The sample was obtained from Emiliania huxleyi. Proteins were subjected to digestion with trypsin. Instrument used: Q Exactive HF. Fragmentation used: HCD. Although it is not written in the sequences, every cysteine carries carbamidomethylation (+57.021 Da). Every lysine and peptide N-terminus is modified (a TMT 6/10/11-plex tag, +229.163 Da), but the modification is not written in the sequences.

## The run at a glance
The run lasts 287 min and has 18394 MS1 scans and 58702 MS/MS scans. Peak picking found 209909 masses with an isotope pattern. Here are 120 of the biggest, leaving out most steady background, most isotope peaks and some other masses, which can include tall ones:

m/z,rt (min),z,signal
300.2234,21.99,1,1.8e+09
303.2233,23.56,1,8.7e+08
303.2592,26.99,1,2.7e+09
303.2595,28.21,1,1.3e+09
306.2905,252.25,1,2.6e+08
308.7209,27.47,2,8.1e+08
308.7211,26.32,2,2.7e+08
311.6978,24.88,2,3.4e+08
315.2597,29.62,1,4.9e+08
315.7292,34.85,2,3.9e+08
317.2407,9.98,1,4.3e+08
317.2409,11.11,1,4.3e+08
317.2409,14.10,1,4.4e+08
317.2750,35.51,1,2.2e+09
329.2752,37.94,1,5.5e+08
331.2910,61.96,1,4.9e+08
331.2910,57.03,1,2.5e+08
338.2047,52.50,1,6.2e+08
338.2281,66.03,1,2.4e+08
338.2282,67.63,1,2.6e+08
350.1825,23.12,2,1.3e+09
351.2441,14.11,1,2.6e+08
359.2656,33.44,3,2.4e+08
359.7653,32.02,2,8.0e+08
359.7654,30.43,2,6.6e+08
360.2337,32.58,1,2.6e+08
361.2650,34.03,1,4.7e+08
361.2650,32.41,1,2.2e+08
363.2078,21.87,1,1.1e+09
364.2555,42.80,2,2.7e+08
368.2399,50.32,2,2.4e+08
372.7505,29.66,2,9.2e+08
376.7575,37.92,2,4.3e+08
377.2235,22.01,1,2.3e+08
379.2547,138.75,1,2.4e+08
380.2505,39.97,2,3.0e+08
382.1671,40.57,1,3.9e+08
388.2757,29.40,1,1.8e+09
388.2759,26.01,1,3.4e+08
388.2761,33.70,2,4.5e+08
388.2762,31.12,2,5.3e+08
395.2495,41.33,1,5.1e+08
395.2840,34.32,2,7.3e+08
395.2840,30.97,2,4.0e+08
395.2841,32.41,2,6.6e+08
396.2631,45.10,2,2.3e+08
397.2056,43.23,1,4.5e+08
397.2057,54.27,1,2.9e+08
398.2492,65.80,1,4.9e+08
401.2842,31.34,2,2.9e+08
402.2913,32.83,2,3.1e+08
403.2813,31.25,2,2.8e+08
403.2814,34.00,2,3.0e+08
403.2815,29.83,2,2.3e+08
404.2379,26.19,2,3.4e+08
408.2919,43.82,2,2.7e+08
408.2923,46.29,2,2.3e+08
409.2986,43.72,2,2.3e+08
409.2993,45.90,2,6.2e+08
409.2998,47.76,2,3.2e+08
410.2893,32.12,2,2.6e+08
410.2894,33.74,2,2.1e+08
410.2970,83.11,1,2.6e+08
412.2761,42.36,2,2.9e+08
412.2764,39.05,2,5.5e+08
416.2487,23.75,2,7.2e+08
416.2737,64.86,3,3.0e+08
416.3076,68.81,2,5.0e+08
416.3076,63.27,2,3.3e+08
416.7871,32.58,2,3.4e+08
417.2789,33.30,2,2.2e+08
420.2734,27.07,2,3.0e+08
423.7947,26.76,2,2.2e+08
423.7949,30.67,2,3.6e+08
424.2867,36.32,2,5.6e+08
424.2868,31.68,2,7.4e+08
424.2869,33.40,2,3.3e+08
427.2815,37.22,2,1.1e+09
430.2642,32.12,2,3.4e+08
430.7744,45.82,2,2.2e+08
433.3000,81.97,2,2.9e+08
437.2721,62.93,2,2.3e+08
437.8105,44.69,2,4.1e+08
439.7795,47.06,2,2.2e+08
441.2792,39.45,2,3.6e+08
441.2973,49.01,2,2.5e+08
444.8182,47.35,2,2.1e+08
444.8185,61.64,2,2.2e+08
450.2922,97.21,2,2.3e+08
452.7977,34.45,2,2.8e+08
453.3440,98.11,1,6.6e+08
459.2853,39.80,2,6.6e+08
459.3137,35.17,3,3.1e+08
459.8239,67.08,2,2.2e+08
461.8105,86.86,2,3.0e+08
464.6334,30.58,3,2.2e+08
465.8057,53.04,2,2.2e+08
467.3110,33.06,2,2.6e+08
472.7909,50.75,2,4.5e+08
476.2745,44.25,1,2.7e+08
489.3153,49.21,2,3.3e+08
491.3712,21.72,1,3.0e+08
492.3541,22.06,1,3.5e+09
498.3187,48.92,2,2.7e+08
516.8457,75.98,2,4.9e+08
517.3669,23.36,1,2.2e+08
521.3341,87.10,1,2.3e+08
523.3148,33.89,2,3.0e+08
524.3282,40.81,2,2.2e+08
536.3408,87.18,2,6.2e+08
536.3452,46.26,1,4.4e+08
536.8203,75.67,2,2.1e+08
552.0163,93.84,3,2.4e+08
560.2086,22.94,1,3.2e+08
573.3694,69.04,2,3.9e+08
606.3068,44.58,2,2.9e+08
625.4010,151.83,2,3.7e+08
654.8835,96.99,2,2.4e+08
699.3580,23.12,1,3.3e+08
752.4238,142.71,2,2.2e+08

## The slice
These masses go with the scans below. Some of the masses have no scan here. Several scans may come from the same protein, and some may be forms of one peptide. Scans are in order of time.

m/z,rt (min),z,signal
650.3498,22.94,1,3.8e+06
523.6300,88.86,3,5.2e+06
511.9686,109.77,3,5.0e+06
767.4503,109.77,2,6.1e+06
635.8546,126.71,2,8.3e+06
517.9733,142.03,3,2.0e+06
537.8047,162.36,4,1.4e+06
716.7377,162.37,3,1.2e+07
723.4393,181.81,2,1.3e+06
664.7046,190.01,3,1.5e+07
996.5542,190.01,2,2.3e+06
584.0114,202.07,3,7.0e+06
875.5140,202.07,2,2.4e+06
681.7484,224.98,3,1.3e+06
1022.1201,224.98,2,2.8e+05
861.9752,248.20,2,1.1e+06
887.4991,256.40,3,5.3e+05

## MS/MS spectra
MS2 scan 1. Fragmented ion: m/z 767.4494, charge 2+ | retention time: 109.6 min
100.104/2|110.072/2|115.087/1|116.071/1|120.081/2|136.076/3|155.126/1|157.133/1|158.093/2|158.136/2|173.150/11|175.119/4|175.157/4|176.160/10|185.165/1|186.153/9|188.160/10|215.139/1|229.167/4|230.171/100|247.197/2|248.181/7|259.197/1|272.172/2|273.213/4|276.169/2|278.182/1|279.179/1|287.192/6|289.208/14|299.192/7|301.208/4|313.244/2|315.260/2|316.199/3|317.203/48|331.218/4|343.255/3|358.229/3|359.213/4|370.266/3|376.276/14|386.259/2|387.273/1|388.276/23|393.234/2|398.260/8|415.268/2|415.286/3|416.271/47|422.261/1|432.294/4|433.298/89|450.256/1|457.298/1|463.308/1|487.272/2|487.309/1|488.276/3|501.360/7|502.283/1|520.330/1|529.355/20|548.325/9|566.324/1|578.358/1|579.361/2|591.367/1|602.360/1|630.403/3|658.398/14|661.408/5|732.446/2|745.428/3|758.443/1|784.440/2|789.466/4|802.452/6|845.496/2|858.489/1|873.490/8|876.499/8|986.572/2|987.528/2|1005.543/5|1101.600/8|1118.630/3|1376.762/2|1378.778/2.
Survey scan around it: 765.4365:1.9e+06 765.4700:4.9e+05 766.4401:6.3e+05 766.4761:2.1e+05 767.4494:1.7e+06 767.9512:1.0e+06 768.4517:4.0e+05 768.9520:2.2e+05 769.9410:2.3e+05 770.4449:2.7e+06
Hits:
* SVIESGALDGK: 99%
Source protein: Oxidoreductase FAD/NAD(P)-binding domain-containing protein (EHUX00137_LOCUS13455, A0A7S3S445)
Peaks accounted for:
- 376.276: y1
- 433.298: y2
- 548.325: y3
- 661.408: y4
- 732.446: y5
- 789.466: y6
- 876.499: y7
- 1005.543: y8
- 1118.630: y9
- 317.203: b1
- 416.271: b2
- 529.355: b3
- 658.398: b4
- 745.428: b5
- 802.452: b6
- 873.490: b7
- 986.572: b8
- 1101.600: b9
- 415.286: y2-H2O
- 858.489: y7-H2O
- 987.528: y8-H2O
- 398.260: b2-H2O
- 784.440: b6-H2O
- 289.208: a1
- 388.276: a2
- 501.360: a3
- 630.403: a4
- 845.496: a7
- 758.443: p-H2O++
- 230.171: whole tag

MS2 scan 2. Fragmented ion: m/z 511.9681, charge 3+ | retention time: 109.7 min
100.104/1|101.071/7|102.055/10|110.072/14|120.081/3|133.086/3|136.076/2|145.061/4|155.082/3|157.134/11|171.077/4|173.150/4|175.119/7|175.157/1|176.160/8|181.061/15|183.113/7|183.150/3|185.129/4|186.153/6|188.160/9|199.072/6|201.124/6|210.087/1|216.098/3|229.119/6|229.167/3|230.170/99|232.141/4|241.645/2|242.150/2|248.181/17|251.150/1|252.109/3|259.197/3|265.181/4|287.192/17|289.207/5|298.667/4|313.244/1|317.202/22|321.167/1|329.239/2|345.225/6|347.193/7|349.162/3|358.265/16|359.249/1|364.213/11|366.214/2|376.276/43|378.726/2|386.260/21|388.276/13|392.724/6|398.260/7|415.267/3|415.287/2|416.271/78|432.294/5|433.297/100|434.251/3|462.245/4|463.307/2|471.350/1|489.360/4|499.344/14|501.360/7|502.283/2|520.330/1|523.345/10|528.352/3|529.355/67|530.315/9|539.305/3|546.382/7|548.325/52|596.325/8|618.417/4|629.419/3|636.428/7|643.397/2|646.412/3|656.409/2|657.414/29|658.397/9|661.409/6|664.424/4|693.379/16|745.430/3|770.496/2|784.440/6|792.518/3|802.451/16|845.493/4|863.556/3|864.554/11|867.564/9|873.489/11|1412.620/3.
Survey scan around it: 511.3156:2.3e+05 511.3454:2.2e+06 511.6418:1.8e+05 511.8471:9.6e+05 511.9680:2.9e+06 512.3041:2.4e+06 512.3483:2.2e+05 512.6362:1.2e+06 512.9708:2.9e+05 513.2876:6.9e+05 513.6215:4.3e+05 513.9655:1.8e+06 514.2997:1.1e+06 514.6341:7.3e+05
The same neutral mass as scan 1, at another charge and at about the same time. Shared peaks include that scan's b4, b5, b6, b7, y1, y2, y3 and y4.
Hits:
* SVIESGALDGK: 99%
Source protein: Oxidoreductase FAD/NAD(P)-binding domain-containing protein (EHUX00137_LOCUS13455, A0A7S3S445)
Peaks accounted for:
- 376.276: y1
- 433.297: y2
- 548.325: y3
- 661.409: y4
- 317.202: b1
- 416.271: b2
- 529.355: b3
- 658.397: b4
- 745.430: b5
- 802.451: b6
- 873.489: b7
- 358.265: y1-H2O
- 359.249: y1-NH3
- 415.287: y2-H2O
- 530.315: y3-H2O
- 643.397: y4-H2O
- 398.260: b2-H2O
- 784.440: b6-H2O
- 289.207: a1
- 388.276: a2
- 501.360: a3
- 845.493: a7
- 145.061: int SG
- 157.134: int AL-CO
- 185.129: int AL
- 201.124: int LD-CO
- 216.098: int SGA
- 229.119: int LD
- 242.150: int GAL
- 102.055: imm. E
- 230.170: whole tag

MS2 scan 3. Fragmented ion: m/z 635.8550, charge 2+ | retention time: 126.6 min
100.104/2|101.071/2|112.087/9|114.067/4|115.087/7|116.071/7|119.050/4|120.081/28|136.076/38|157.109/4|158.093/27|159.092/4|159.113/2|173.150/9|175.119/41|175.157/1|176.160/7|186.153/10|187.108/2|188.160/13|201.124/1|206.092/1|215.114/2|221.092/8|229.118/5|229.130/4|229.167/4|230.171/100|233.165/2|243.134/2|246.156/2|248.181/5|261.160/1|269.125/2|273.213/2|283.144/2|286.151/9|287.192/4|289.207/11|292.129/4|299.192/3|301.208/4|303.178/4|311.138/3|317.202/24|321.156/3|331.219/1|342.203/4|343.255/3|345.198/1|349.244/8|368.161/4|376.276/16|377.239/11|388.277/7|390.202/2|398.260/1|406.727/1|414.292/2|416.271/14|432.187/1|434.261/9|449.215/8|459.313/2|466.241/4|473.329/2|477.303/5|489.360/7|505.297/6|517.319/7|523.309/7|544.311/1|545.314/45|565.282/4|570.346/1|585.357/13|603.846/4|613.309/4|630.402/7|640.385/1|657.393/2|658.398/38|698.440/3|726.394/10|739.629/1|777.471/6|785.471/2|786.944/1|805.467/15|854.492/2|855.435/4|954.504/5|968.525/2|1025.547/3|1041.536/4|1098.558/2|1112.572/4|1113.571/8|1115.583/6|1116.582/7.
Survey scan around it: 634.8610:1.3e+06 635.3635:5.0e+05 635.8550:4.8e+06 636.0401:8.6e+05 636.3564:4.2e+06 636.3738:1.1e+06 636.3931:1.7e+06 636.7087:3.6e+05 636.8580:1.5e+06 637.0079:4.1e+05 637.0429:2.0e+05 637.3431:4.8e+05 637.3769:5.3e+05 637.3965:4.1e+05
Hits:
* SVELFYGAR: 99%
Source protein: Oxidoreductase FAD/NAD(P)-binding domain-containing protein (EHUX00137_LOCUS13455, A0A7S3S445)
Peaks accounted for:
- 175.119: y1
- 246.156: y2
- 303.178: y3
- 466.241: y4
- 613.309: y5
- 726.394: y6
- 855.435: y7
- 954.504: y8
- 317.202: b1
- 416.271: b2
- 545.314: b3
- 658.398: b4
- 805.467: b5
- 968.525: b6
- 1025.547: b7
- 157.109: y1-H2O
- 158.093: y1-NH3
- 229.130: y2-NH3
- 286.151: y3-NH3
- 449.215: y4-NH3
- 398.260: b2-H2O
- 640.385: b4-H2O
- 289.207: a1
- 388.277: a2
- 517.319: a3
- 630.402: a4
- 777.471: a5
- 201.124: int VE-CO
- 221.092: int YG
- 229.118: int VE
- 233.165: int LF-CO
- 243.134: int EL
- 261.160: int LF
- 283.144: int FY-CO
- 292.129: int YGA
- 311.138: int FY
- 342.203: int VEL
- 368.161: int FYG
- 390.202: int ELF
- 112.087: imm. R-NH3
- 120.081: imm. F
- 136.076: imm. Y
- 230.171: whole tag

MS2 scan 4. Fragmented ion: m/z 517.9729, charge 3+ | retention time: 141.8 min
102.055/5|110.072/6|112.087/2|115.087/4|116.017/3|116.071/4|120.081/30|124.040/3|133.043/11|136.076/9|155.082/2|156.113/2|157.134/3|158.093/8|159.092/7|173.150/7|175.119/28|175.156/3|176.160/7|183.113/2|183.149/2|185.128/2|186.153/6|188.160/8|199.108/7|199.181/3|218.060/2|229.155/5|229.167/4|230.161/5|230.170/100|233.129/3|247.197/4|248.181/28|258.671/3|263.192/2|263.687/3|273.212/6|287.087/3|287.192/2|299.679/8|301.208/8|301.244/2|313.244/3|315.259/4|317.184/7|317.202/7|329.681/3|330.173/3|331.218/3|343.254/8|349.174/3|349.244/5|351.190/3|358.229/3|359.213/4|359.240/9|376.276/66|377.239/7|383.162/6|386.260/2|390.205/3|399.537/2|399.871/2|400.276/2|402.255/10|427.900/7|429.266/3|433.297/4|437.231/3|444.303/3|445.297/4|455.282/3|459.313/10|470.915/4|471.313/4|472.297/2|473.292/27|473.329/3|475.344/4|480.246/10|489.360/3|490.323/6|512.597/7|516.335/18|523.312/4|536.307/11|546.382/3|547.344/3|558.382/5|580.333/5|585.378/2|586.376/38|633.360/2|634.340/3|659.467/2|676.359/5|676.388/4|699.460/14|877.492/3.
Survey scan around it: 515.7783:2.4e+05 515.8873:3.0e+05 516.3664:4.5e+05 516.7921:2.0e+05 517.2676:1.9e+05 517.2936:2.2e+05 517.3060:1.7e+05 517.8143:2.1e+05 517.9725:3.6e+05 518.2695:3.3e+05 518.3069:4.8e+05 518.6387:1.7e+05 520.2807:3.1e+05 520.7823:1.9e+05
Hits:
* ATALLLCGM[Oxidation]K: 95%
Source protein: Oxidoreductase FAD/NAD(P)-binding domain-containing protein (EHUX00137_LOCUS13455, A0A7S3S445)
Peaks accounted for:
- 376.276: y1
- 523.312: y2
- 580.333: y3
- 301.208: b1
- 402.255: b2
- 473.292: b3
- 586.376: b4
- 699.460: b5
- 459.313: y2-CH4SO
- 516.335: y3-CH4SO
- 455.282: b3-H2O
- 273.212: a1
- 445.297: a3
- 558.382: a4
- 133.043: imm. C(cam)
- 230.170: whole tag

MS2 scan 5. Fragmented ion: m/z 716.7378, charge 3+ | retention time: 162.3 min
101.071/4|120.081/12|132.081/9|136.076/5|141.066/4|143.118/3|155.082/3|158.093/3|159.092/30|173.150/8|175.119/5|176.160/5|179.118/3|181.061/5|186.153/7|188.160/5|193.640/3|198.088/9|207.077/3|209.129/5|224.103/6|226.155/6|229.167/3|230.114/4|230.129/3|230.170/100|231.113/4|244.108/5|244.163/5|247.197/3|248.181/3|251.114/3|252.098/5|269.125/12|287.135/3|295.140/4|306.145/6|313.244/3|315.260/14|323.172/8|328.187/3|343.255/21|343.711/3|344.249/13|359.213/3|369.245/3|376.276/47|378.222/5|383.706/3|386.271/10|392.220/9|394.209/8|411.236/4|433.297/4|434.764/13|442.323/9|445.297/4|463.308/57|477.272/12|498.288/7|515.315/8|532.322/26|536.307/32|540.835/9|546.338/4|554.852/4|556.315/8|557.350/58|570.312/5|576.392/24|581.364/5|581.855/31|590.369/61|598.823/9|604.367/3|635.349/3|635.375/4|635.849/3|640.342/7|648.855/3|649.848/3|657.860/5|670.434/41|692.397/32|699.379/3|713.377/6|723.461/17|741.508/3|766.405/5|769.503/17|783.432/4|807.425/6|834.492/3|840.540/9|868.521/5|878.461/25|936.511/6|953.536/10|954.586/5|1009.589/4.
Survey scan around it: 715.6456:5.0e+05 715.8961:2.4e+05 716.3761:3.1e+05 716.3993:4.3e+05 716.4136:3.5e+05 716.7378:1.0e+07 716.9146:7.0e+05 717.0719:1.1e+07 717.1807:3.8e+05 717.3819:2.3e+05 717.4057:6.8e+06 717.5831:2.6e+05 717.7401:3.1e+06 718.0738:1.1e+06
Hits:
* REPGNLGWGTQFLSK: 99%
Source protein: Light harvesting protein (Lhcf4_2, R1DWS2)
Peaks accounted for:
- 376.276: y1
- 463.308: y2
- 576.392: y3
- 723.461: y4
- 1009.589: y7
- 386.271: b1
- 193.640: b1++
- 515.315: b2
- 783.432: b5
- 392.220: b5++
- 953.536: b7
- 477.272: b7++
- 570.312: b8++
- 598.823: b9++
- 713.377: b11++
- 445.297: y2-H2O
- 834.492: y5-NH3
- 498.288: b2-NH3
- 766.405: b5-NH3
- 383.706: b5-NH3++
- 936.511: b7-NH3
- 640.342: b10-H2O++
- 878.461: b14-NH3++
- 269.125: int PGN
- 287.135: int GTQ
- 101.071: imm. Q
- 120.081: imm. F
- 159.092: imm. W
- 230.170: whole tag

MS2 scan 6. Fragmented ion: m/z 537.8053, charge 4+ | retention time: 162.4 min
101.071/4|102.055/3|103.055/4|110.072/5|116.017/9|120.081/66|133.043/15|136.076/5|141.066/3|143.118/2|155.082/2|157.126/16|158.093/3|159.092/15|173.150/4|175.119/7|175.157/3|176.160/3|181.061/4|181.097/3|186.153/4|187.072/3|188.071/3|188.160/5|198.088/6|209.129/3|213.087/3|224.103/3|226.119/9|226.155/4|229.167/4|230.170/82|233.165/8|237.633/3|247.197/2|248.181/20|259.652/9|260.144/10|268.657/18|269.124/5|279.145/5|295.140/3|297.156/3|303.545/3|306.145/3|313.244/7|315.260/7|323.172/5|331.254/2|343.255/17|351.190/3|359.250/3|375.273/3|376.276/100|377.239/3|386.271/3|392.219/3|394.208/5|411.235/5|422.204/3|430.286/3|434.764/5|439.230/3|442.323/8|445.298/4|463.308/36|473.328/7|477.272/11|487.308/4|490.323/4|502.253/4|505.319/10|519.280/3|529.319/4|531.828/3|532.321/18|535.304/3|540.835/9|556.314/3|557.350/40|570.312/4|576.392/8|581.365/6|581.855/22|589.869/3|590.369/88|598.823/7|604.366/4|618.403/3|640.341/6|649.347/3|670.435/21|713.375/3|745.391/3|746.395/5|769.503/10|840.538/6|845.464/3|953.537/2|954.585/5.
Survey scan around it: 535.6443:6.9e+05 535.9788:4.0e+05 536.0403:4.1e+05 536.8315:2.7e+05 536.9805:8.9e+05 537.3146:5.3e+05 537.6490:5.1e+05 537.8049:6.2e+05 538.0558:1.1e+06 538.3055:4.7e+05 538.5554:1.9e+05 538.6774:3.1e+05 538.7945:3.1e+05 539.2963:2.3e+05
The same neutral mass as scan 5, in a different charge state and at about the same time. The peaks in common include that scan's b7, b7++, b8++, b9++, b11++, y1, y2 and y3.
Hits:
* REPGNLGWGTQFLSK: 99%
Source protein: Light harvesting protein (Lhcf4_2, R1DWS2)
Peaks accounted for:
- 376.276: y1
- 463.308: y2
- 576.392: y3
- 386.271: b1
- 392.219: b5++
- 953.537: b7
- 477.272: b7++
- 570.312: b8++
- 598.823: b9++
- 649.347: b10++
- 713.375: b11++
- 359.250: y1-NH3
- 445.298: y2-H2O
- 640.341: b10-H2O++
- 269.124: int PGN
- 439.230: int PGNLG
- 101.071: imm. Q
- 102.055: imm. E
- 120.081: imm. F
- 159.092: imm. W
- 230.170: whole tag

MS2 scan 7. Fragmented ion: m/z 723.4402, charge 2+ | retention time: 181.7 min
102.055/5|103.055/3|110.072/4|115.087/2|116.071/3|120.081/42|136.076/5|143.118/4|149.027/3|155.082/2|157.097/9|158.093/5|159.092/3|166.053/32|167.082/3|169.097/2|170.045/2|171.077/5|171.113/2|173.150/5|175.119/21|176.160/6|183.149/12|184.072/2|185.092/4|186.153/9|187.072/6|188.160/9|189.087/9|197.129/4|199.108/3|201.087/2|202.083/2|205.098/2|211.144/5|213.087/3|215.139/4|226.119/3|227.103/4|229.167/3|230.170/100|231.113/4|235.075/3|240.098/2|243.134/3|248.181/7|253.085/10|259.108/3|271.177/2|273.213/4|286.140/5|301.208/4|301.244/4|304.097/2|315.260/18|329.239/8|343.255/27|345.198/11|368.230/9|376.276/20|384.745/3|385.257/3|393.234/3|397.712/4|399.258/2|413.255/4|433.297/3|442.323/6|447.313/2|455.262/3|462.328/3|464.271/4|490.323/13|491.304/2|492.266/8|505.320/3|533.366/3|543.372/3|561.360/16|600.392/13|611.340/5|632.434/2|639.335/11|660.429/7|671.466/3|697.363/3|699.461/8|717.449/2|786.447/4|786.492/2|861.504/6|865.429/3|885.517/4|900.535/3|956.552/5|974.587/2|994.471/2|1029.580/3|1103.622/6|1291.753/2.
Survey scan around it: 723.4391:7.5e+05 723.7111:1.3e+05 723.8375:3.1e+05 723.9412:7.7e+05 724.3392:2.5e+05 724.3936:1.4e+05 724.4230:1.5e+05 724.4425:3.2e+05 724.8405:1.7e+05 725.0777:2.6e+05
Hits:
* LFAVGSGISPIR: 99%
Source protein: Oxidoreductase FAD/NAD(P)-binding domain-containing protein (EHUX00137_LOCUS13455, A0A7S3S445)
Peaks accounted for:
- 175.119: y1
- 385.257: y3
- 786.447: y8
- 885.517: y9
- 956.552: y10
- 1103.622: y11
- 343.255: b1
- 490.323: b2
- 561.360: b3
- 660.429: b4
- 717.449: b5
- 861.504: b7
- 974.587: b8
- 158.093: y1-NH3
- 271.177: y2-NH3
- 368.230: y3-NH3
- 455.262: y4-NH3
- 315.260: a1
- 462.328: a2
- 533.366: a3
- 632.434: a4
- 184.072: int GSG-H2O
- 202.083: int GSG
- 120.081: imm. F
- 230.170: whole tag

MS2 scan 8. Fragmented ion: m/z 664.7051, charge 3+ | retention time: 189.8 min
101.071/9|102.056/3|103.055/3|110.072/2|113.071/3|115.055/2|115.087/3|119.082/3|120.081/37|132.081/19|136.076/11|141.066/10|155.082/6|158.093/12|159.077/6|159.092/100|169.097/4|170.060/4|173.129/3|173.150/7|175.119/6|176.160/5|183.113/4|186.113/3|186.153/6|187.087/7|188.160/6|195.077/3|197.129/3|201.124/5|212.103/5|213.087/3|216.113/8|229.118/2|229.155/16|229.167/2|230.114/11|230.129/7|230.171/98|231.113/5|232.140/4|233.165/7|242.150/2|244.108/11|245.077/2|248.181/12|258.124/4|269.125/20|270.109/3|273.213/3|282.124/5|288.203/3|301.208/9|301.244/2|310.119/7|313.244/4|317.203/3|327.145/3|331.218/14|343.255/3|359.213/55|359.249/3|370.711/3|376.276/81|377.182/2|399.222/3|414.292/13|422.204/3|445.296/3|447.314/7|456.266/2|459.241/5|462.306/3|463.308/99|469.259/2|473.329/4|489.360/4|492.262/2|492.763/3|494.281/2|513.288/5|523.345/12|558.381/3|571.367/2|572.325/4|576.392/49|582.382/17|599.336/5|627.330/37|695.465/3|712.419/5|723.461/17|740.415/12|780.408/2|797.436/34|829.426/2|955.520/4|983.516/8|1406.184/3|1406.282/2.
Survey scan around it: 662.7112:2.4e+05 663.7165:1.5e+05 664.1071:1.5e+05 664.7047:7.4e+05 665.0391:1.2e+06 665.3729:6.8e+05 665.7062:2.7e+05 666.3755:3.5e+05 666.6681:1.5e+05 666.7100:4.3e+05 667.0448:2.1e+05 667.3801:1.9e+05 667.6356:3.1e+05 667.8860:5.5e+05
Relative to scan 5, this peptide measures about 156.10 Da lighter. Shared peaks include scan 5's y1, y2, y3 and y4. Moved by the same mass: scan 5's b2 to 359.213 (b1 here), b5 to 627.330 (b4 here), b7 to 797.436 (b6 here).
Hits:
* EPGNLGWGTQFLSK: 99%
Source protein: Light harvesting protein (Lhcf4_2, R1DWS2)
Peaks accounted for:
- 376.276: y1
- 463.308: y2
- 576.392: y3
- 723.461: y4
- 359.213: b1
- 456.266: b2
- 513.288: b3
- 627.330: b4
- 740.415: b5
- 797.436: b6
- 983.516: b7
- 359.249: y1-NH3
- 445.296: y2-H2O
- 558.381: y3-H2O
- 780.408: b6-NH3
- 331.218: a1
- 599.336: a4
- 712.419: a5
- 955.520: a7
- 141.066: int GT-H2O
- 155.082: int PG
- 159.077: int GT
- 173.129: int LS-CO
- 183.113: int LS-H2O
- 201.124: int LS
- 212.103: int TQ-H2O
- 216.113: int GW-CO
- 230.114: int TQ
- 244.108: int GW
- 269.125: int PGN
- 377.182: int TQF
- 101.071: imm. Q
- 102.056: imm. E
- 120.081: imm. F
- 159.092: imm. W
- 230.171: whole tag

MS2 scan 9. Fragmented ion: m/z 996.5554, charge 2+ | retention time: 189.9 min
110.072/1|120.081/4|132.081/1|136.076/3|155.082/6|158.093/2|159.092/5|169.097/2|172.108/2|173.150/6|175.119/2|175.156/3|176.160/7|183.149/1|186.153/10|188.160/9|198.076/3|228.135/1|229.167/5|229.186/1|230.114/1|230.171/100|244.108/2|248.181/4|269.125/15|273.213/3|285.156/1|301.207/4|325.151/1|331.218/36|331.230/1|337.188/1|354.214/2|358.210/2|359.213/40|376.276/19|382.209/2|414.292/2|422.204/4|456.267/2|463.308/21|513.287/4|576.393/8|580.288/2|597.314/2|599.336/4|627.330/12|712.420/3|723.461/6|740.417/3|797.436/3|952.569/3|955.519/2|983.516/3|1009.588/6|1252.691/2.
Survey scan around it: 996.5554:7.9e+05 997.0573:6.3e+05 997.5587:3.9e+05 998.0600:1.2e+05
The same neutral mass as scan 8, in a different charge state and at about the same time. The peaks in common include that scan's b4, b5, b6, b7, y1, y2, y3 and y4.
Hits:
* EPGNLGWGTQFLSK: 99%
Source protein: Light harvesting protein (Lhcf4_2, R1DWS2)
Peaks accounted for:
- 376.276: y1
- 463.308: y2
- 576.393: y3
- 723.461: y4
- 952.569: y6
- 1009.588: y7
- 1252.691: y9
- 359.213: b1
- 456.267: b2
- 513.287: b3
- 627.330: b4
- 740.417: b5
- 797.436: b6
- 983.516: b7
- 331.218: a1
- 599.336: a4
- 712.420: a5
- 955.519: a7
- 155.082: int PG
- 228.135: int NL
- 230.114: int TQ
- 244.108: int GW
- 269.125: int PGN
- 285.156: int GNL
- 382.209: int PGNL
- 120.081: imm. F
- 159.092: imm. W
- 230.171: whole tag

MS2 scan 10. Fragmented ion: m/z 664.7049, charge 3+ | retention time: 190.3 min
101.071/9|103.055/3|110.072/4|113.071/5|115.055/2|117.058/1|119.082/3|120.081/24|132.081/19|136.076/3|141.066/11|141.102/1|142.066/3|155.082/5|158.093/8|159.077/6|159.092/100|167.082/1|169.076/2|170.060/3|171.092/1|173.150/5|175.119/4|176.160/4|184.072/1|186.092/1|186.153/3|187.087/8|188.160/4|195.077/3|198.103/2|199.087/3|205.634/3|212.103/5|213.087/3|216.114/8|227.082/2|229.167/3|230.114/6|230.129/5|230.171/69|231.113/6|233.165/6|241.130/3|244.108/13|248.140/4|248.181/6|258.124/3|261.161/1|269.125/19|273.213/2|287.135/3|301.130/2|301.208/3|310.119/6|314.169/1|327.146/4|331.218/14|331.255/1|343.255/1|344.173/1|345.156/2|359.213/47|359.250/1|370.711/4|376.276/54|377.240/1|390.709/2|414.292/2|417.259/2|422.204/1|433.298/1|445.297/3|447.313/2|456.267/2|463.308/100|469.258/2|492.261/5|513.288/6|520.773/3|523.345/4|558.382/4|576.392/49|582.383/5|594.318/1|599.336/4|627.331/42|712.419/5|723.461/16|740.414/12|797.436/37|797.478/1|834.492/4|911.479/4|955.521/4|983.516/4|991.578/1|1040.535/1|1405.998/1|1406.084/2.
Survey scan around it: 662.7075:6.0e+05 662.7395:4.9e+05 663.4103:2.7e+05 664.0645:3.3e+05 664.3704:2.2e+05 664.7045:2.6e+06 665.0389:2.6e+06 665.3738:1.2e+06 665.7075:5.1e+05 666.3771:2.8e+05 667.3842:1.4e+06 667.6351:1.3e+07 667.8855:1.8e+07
The same precursor as scan 8. Recurring here: scan 8's b4, b5, b6, b7, y1, y2, y3 and y4.
Hits:
* EPGNLGWGTQFLSK: 99%
Source protein: Light harvesting protein (Lhcf4_2, R1DWS2)
Peaks accounted for:
- 376.276: y1
- 463.308: y2
- 576.392: y3
- 723.461: y4
- 359.213: b1
- 456.267: b2
- 513.288: b3
- 627.331: b4
- 740.414: b5
- 797.436: b6
- 983.516: b7
- 1040.535: b8
- 359.250: y1-NH3
- 445.297: y2-H2O
- 558.382: y3-H2O
- 834.492: y5-NH3
- 417.259: y5-H2O++
- 991.578: y7-H2O
- 331.218: a1
- 599.336: a4
- 712.419: a5
- 955.521: a7
- 141.066: int GT-H2O
- 155.082: int PG
- 159.077: int GT
- 212.103: int TQ-H2O
- 216.114: int GW-CO
- 230.114: int TQ
- 233.165: int FL-CO
- 244.108: int GW
- 261.161: int FL
- 269.125: int PGN
- 287.135: int GTQ
- 301.130: int GWG
- 327.146: int WGT-H2O
- 345.156: int WGT
- 101.071: imm. Q
- 120.081: imm. F
- 159.092: imm. W
- 230.171: whole tag

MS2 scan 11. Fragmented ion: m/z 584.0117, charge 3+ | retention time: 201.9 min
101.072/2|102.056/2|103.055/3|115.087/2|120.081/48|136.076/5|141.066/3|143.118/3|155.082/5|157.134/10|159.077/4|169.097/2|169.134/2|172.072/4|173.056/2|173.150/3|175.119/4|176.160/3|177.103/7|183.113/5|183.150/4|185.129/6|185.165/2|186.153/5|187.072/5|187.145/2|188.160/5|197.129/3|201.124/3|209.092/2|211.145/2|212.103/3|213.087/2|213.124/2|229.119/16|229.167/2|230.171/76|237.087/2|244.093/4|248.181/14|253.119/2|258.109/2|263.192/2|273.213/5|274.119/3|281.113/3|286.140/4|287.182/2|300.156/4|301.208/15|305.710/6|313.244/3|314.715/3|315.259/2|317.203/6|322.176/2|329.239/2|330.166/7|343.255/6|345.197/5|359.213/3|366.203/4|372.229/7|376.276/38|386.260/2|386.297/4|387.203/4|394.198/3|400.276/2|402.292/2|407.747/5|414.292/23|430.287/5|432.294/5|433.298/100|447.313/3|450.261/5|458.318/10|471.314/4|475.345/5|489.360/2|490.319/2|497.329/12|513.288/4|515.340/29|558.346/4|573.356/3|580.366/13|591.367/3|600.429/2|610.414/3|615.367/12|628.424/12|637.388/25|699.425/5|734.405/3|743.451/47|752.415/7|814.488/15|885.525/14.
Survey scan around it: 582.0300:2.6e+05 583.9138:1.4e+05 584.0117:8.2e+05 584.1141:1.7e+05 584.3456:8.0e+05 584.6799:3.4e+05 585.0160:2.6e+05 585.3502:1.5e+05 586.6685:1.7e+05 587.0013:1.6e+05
Hits:
* AITIDAALDGFGK: 99%
Source protein: Oxidoreductase FAD/NAD(P)-binding domain-containing protein (EHUX00137_LOCUS13455, A0A7S3S445)
Peaks accounted for:
- 376.276: y1
- 433.298: y2
- 580.366: y3
- 637.388: y4
- 752.415: y5
- 301.208: b1
- 414.292: b2
- 515.340: b3
- 628.424: b4
- 743.451: b5
- 814.488: b6
- 885.525: b7
- 734.405: y5-H2O
- 497.329: b3-H2O
- 610.414: b4-H2O
- 273.213: a1
- 386.297: a2
- 600.429: a4
- 157.134: int AL-CO
- 159.077: int DA-CO
- 173.056: int DG
- 185.129: int AL
- 187.072: int DA
- 201.124: int ID-CO
- 229.119: int ID
- 258.109: int DAA
- 286.140: int LDG
- 300.156: int IDA
- 330.166: int TID
- 120.081: imm. F
- 230.171: whole tag

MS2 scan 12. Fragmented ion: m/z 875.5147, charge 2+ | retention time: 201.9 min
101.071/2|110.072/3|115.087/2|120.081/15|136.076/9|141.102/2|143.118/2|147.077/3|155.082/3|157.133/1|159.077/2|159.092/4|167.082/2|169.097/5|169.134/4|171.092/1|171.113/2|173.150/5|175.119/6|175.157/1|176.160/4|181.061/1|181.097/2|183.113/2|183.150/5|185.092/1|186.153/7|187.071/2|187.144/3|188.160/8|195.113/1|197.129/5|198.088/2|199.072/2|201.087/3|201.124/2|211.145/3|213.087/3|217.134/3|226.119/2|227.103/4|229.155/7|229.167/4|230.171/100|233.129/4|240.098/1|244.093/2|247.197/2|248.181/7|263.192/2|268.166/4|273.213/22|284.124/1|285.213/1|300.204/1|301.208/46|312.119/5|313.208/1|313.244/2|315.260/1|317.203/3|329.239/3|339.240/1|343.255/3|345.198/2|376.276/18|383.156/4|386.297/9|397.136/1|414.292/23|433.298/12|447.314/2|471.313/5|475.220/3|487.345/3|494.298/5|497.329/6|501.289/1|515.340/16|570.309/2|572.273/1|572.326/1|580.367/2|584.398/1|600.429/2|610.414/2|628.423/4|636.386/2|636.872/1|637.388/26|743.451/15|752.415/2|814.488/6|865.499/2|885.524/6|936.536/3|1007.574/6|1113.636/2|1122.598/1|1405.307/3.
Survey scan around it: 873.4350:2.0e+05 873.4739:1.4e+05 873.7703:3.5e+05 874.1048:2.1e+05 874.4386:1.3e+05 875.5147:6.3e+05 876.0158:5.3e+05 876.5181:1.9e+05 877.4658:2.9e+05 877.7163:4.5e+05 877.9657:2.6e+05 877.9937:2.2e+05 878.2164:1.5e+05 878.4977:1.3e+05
Same neutral mass as scan 11, at another charge and at about the same time. Shared peaks include scan 11's b5, b6, b7, y1, y2, y3, y4 and y5.
Hits:
* AITIDAALDGFGK: 99%
Source protein: Oxidoreductase FAD/NAD(P)-binding domain-containing protein (EHUX00137_LOCUS13455, A0A7S3S445)
Peaks accounted for:
- 376.276: y1
- 433.298: y2
- 580.367: y3
- 637.388: y4
- 752.415: y5
- 865.499: y6
- 936.536: y7
- 1007.574: y8
- 1122.598: y9
- 301.208: b1
- 414.292: b2
- 515.340: b3
- 628.423: b4
- 743.451: b5
- 814.488: b6
- 885.524: b7
- 1113.636: b9
- 497.329: b3-H2O
- 610.414: b4-H2O
- 273.213: a1
- 386.297: a2
- 487.345: a3
- 600.429: a4
- 159.077: int DA-CO
- 187.071: int DA
- 120.081: imm. F
- 230.171: whole tag

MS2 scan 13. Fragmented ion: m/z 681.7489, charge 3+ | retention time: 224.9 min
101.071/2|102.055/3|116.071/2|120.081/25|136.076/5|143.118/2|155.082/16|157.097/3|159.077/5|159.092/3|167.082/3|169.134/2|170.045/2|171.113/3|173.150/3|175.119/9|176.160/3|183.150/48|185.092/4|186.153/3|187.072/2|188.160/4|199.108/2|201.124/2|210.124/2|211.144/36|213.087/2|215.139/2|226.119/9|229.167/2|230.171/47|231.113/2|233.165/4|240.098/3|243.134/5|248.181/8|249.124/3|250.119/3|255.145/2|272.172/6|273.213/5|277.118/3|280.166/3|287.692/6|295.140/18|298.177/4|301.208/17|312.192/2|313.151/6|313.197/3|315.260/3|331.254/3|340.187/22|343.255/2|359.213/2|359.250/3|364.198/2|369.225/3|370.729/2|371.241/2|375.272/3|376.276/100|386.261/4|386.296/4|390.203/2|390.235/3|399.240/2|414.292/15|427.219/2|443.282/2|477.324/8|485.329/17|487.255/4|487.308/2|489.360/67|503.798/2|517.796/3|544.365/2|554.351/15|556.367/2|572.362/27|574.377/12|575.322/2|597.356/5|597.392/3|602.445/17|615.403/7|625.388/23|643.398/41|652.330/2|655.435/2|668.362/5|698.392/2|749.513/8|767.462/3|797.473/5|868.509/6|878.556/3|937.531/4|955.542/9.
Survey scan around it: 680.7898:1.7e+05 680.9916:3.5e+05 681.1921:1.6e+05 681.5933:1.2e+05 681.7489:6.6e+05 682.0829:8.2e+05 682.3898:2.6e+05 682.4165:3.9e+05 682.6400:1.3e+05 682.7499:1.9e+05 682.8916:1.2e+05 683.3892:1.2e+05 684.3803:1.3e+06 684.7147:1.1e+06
Hits:
* AIASAPGASPLEFLIK: 99%
Source protein: Oxidoreductase FAD/NAD(P)-binding domain-containing protein (EHUX00137_LOCUS13455, A0A7S3S445)
Peaks accounted for:
- 376.276: y1
- 489.360: y2
- 602.445: y3
- 749.513: y4
- 878.556: y5
- 301.208: b1
- 414.292: b2
- 485.329: b3
- 572.362: b4
- 643.398: b5
- 797.473: b7
- 868.509: b8
- 955.542: b9
- 359.250: y1-NH3
- 554.351: b4-H2O
- 625.388: b5-H2O
- 937.531: b9-H2O
- 273.213: a1
- 386.296: a2
- 544.365: a4
- 615.403: a5
- 155.082: int PG
- 157.097: int SP-CO
- 159.077: int AS
- 167.082: int SP-H2O
- 183.150: int PL-CO
- 185.092: int SP
- 211.144: int PL
- 215.139: int LE-CO
- 226.119: int APG
- 243.134: int LE
- 249.124: int EF-CO
- 277.118: int EF
- 280.166: int SPL-H2O
- 298.177: int SPL
- 313.151: int SAPG
- 340.187: int PLE
- 390.203: int LEF
- 427.219: int SPLE
- 487.255: int PLEF
- 102.055: imm. E
- 120.081: imm. F
- 230.171: whole tag

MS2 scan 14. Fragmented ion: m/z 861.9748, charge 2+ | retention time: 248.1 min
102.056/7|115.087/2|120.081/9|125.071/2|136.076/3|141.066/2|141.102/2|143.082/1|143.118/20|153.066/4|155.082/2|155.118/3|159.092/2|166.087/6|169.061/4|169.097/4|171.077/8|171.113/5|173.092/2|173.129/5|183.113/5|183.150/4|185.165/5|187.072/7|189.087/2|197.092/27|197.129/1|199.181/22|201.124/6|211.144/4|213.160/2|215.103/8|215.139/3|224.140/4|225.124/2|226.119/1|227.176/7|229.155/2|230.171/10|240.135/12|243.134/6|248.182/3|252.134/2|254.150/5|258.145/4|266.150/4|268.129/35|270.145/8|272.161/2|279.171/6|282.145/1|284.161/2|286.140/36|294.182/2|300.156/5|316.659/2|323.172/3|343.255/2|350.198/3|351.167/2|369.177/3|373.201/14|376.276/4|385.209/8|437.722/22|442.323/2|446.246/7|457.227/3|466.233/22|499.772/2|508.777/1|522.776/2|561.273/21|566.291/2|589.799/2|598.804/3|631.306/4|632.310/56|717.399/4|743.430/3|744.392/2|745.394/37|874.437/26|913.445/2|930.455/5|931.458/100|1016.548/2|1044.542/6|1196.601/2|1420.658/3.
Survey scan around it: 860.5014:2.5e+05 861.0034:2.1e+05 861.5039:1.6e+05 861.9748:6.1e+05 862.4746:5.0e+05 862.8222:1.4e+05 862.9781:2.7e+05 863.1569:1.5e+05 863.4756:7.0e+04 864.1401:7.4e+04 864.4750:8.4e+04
Hits:
* TDDALEGISTVLLF: 99%
Source protein: Oxidoreductase FAD/NAD(P)-binding domain-containing protein (EHUX00137_LOCUS13455, A0A7S3S445)
Peaks accounted for:
- 166.087: y1
- 279.171: y2
- 446.246: b2
- 561.273: b3
- 632.310: b4
- 745.394: b5
- 874.437: b6
- 931.458: b7
- 1044.542: b8
- 913.445: b7-H2O
- 717.399: a5
- 1016.548: a8
- 240.135: int GIS-H2O
- 258.145: int GIS
- 300.156: int DAL
- 102.056: imm. E
- 120.081: imm. F
- 230.171: whole tag

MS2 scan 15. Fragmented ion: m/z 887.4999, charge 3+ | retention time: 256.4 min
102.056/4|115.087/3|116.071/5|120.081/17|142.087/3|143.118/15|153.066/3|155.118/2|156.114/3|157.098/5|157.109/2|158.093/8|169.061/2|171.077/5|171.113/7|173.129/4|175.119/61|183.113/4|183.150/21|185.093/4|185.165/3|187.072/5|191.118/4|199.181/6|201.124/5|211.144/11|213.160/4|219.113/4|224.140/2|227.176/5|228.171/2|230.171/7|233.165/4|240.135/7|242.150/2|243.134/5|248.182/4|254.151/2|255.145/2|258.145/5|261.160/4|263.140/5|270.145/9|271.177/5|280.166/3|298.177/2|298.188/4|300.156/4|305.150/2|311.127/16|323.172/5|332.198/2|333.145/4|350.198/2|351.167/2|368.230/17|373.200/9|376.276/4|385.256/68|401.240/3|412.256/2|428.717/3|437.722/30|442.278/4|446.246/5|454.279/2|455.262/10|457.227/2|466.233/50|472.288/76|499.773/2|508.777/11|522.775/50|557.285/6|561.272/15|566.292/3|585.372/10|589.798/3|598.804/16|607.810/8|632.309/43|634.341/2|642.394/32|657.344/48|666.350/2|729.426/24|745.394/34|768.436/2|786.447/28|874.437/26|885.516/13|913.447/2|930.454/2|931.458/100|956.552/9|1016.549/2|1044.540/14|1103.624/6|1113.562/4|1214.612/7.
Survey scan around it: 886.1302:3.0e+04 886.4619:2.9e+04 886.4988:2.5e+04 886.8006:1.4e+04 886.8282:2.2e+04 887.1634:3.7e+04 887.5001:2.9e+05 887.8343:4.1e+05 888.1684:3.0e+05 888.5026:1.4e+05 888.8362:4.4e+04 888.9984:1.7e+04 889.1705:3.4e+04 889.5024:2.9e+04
Compared with scan 14, this peptide measures about 937.54 Da heavier. Shared peaks include scan 14's b2, b3, b4, b5, b6, b7 and b8. Moved by the same mass: scan 14's y1 to 1103.624 (y11 here).
Hits:
* TDDALEGISTVLLFAVGSGISPIR: 99%
Source protein: Oxidoreductase FAD/NAD(P)-binding domain-containing protein (EHUX00137_LOCUS13455, A0A7S3S445)
Peaks accounted for:
- 175.119: y1
- 385.256: y3
- 472.288: y4
- 585.372: y5
- 642.394: y6
- 729.426: y7
- 786.447: y8
- 885.516: y9
- 956.552: y10
- 1103.624: y11
- 446.246: b2
- 561.272: b3
- 632.309: b4
- 745.394: b5
- 874.437: b6
- 931.458: b7
- 1044.540: b8
- 157.109: y1-H2O
- 158.093: y1-NH3
- 271.177: y2-NH3
- 368.230: y3-NH3
- 454.279: y4-H2O
- 455.262: y4-NH3
- 768.436: y8-H2O
- 913.447: b7-H2O
- 1113.562: b9-H2O
- 1214.612: b10-H2O
- 1016.549: a8
- 143.118: int GI-CO
- 157.098: int VG
- 171.113: int GI
- 173.129: int IS-CO
- 183.113: int IS-H2O
- 183.150: int PI-CO
- 185.093: int SP
- 185.165: int VL-CO
- 187.072: int DA
- 191.118: int FA-CO
- 199.181: int LL-CO
- 201.124: int IS
- 211.144: int PI
- 213.160: int VL
- 219.113: int FA
- 227.176: int LL
- 233.165: int LF-CO
- 240.135: int GIS-H2O
- 243.134: int LE
- 258.145: int GIS
- 261.160: int LF
- 280.166: int ISP-H2O
- 298.177: int ISP
- 300.156: int DAL
- 332.198: int LFA
- 401.240: int ISTV
- 102.056: imm. E
- 120.081: imm. F
- 230.171: whole tag

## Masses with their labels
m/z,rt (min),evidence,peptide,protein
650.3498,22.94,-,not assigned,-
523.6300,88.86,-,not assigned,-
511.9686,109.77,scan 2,SVIESGALDGK,Oxidoreductase FAD/NAD(P)-binding domain-containing protein (A0A7S3S445)
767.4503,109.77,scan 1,SVIESGALDGK,Oxidoreductase FAD/NAD(P)-binding domain-containing protein (A0A7S3S445)
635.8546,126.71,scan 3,SVELFYGAR,Oxidoreductase FAD/NAD(P)-binding domain-containing protein (A0A7S3S445)
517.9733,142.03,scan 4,ATALLLCGM[Oxidation]K,Oxidoreductase FAD/NAD(P)-binding domain-containing protein (A0A7S3S445)
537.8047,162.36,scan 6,REPGNLGWGTQFLSK,Light harvesting protein (R1DWS2)
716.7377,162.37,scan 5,REPGNLGWGTQFLSK,Light harvesting protein (R1DWS2)
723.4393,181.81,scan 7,LFAVGSGISPIR,Oxidoreductase FAD/NAD(P)-binding domain-containing protein (A0A7S3S445)
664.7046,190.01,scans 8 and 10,EPGNLGWGTQFLSK,Light harvesting protein (R1DWS2)
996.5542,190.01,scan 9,EPGNLGWGTQFLSK,Light harvesting protein (R1DWS2)
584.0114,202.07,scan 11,AITIDAALDGFGK,Oxidoreductase FAD/NAD(P)-binding domain-containing protein (A0A7S3S445)
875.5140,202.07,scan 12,AITIDAALDGFGK,Oxidoreductase FAD/NAD(P)-binding domain-containing protein (A0A7S3S445)
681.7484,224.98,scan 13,AIASAPGASPLEFLIK,Oxidoreductase FAD/NAD(P)-binding domain-containing protein (A0A7S3S445)
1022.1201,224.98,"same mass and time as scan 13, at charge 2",AIASAPGASPLEFLIK,Oxidoreductase FAD/NAD(P)-binding domain-containing protein (A0A7S3S445)
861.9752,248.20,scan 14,TDDALEGISTVLLF,Oxidoreductase FAD/NAD(P)-binding domain-containing protein (A0A7S3S445)
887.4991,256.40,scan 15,TDDALEGISTVLLFAVGSGISPIR,Oxidoreductase FAD/NAD(P)-binding domain-containing protein (A0A7S3S445)

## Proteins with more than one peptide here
- Scans 1, 2, 3, 4, 7, 11, 12, 13, 14 and 15: 8 peptides of Oxidoreductase FAD/NAD(P)-binding domain-containing protein (EHUX00137_LOCUS13455, A0A7S3S445). These scans cover residues 70-82, 101-116, 152-195 and 249-258 of its 282 residues.
- Scans 5, 6, 8, 9 and 10: 2 peptides of Light harvesting protein (Lhcf4_2, R1DWS2). These scans cover residues 183-197 of its 239 residues.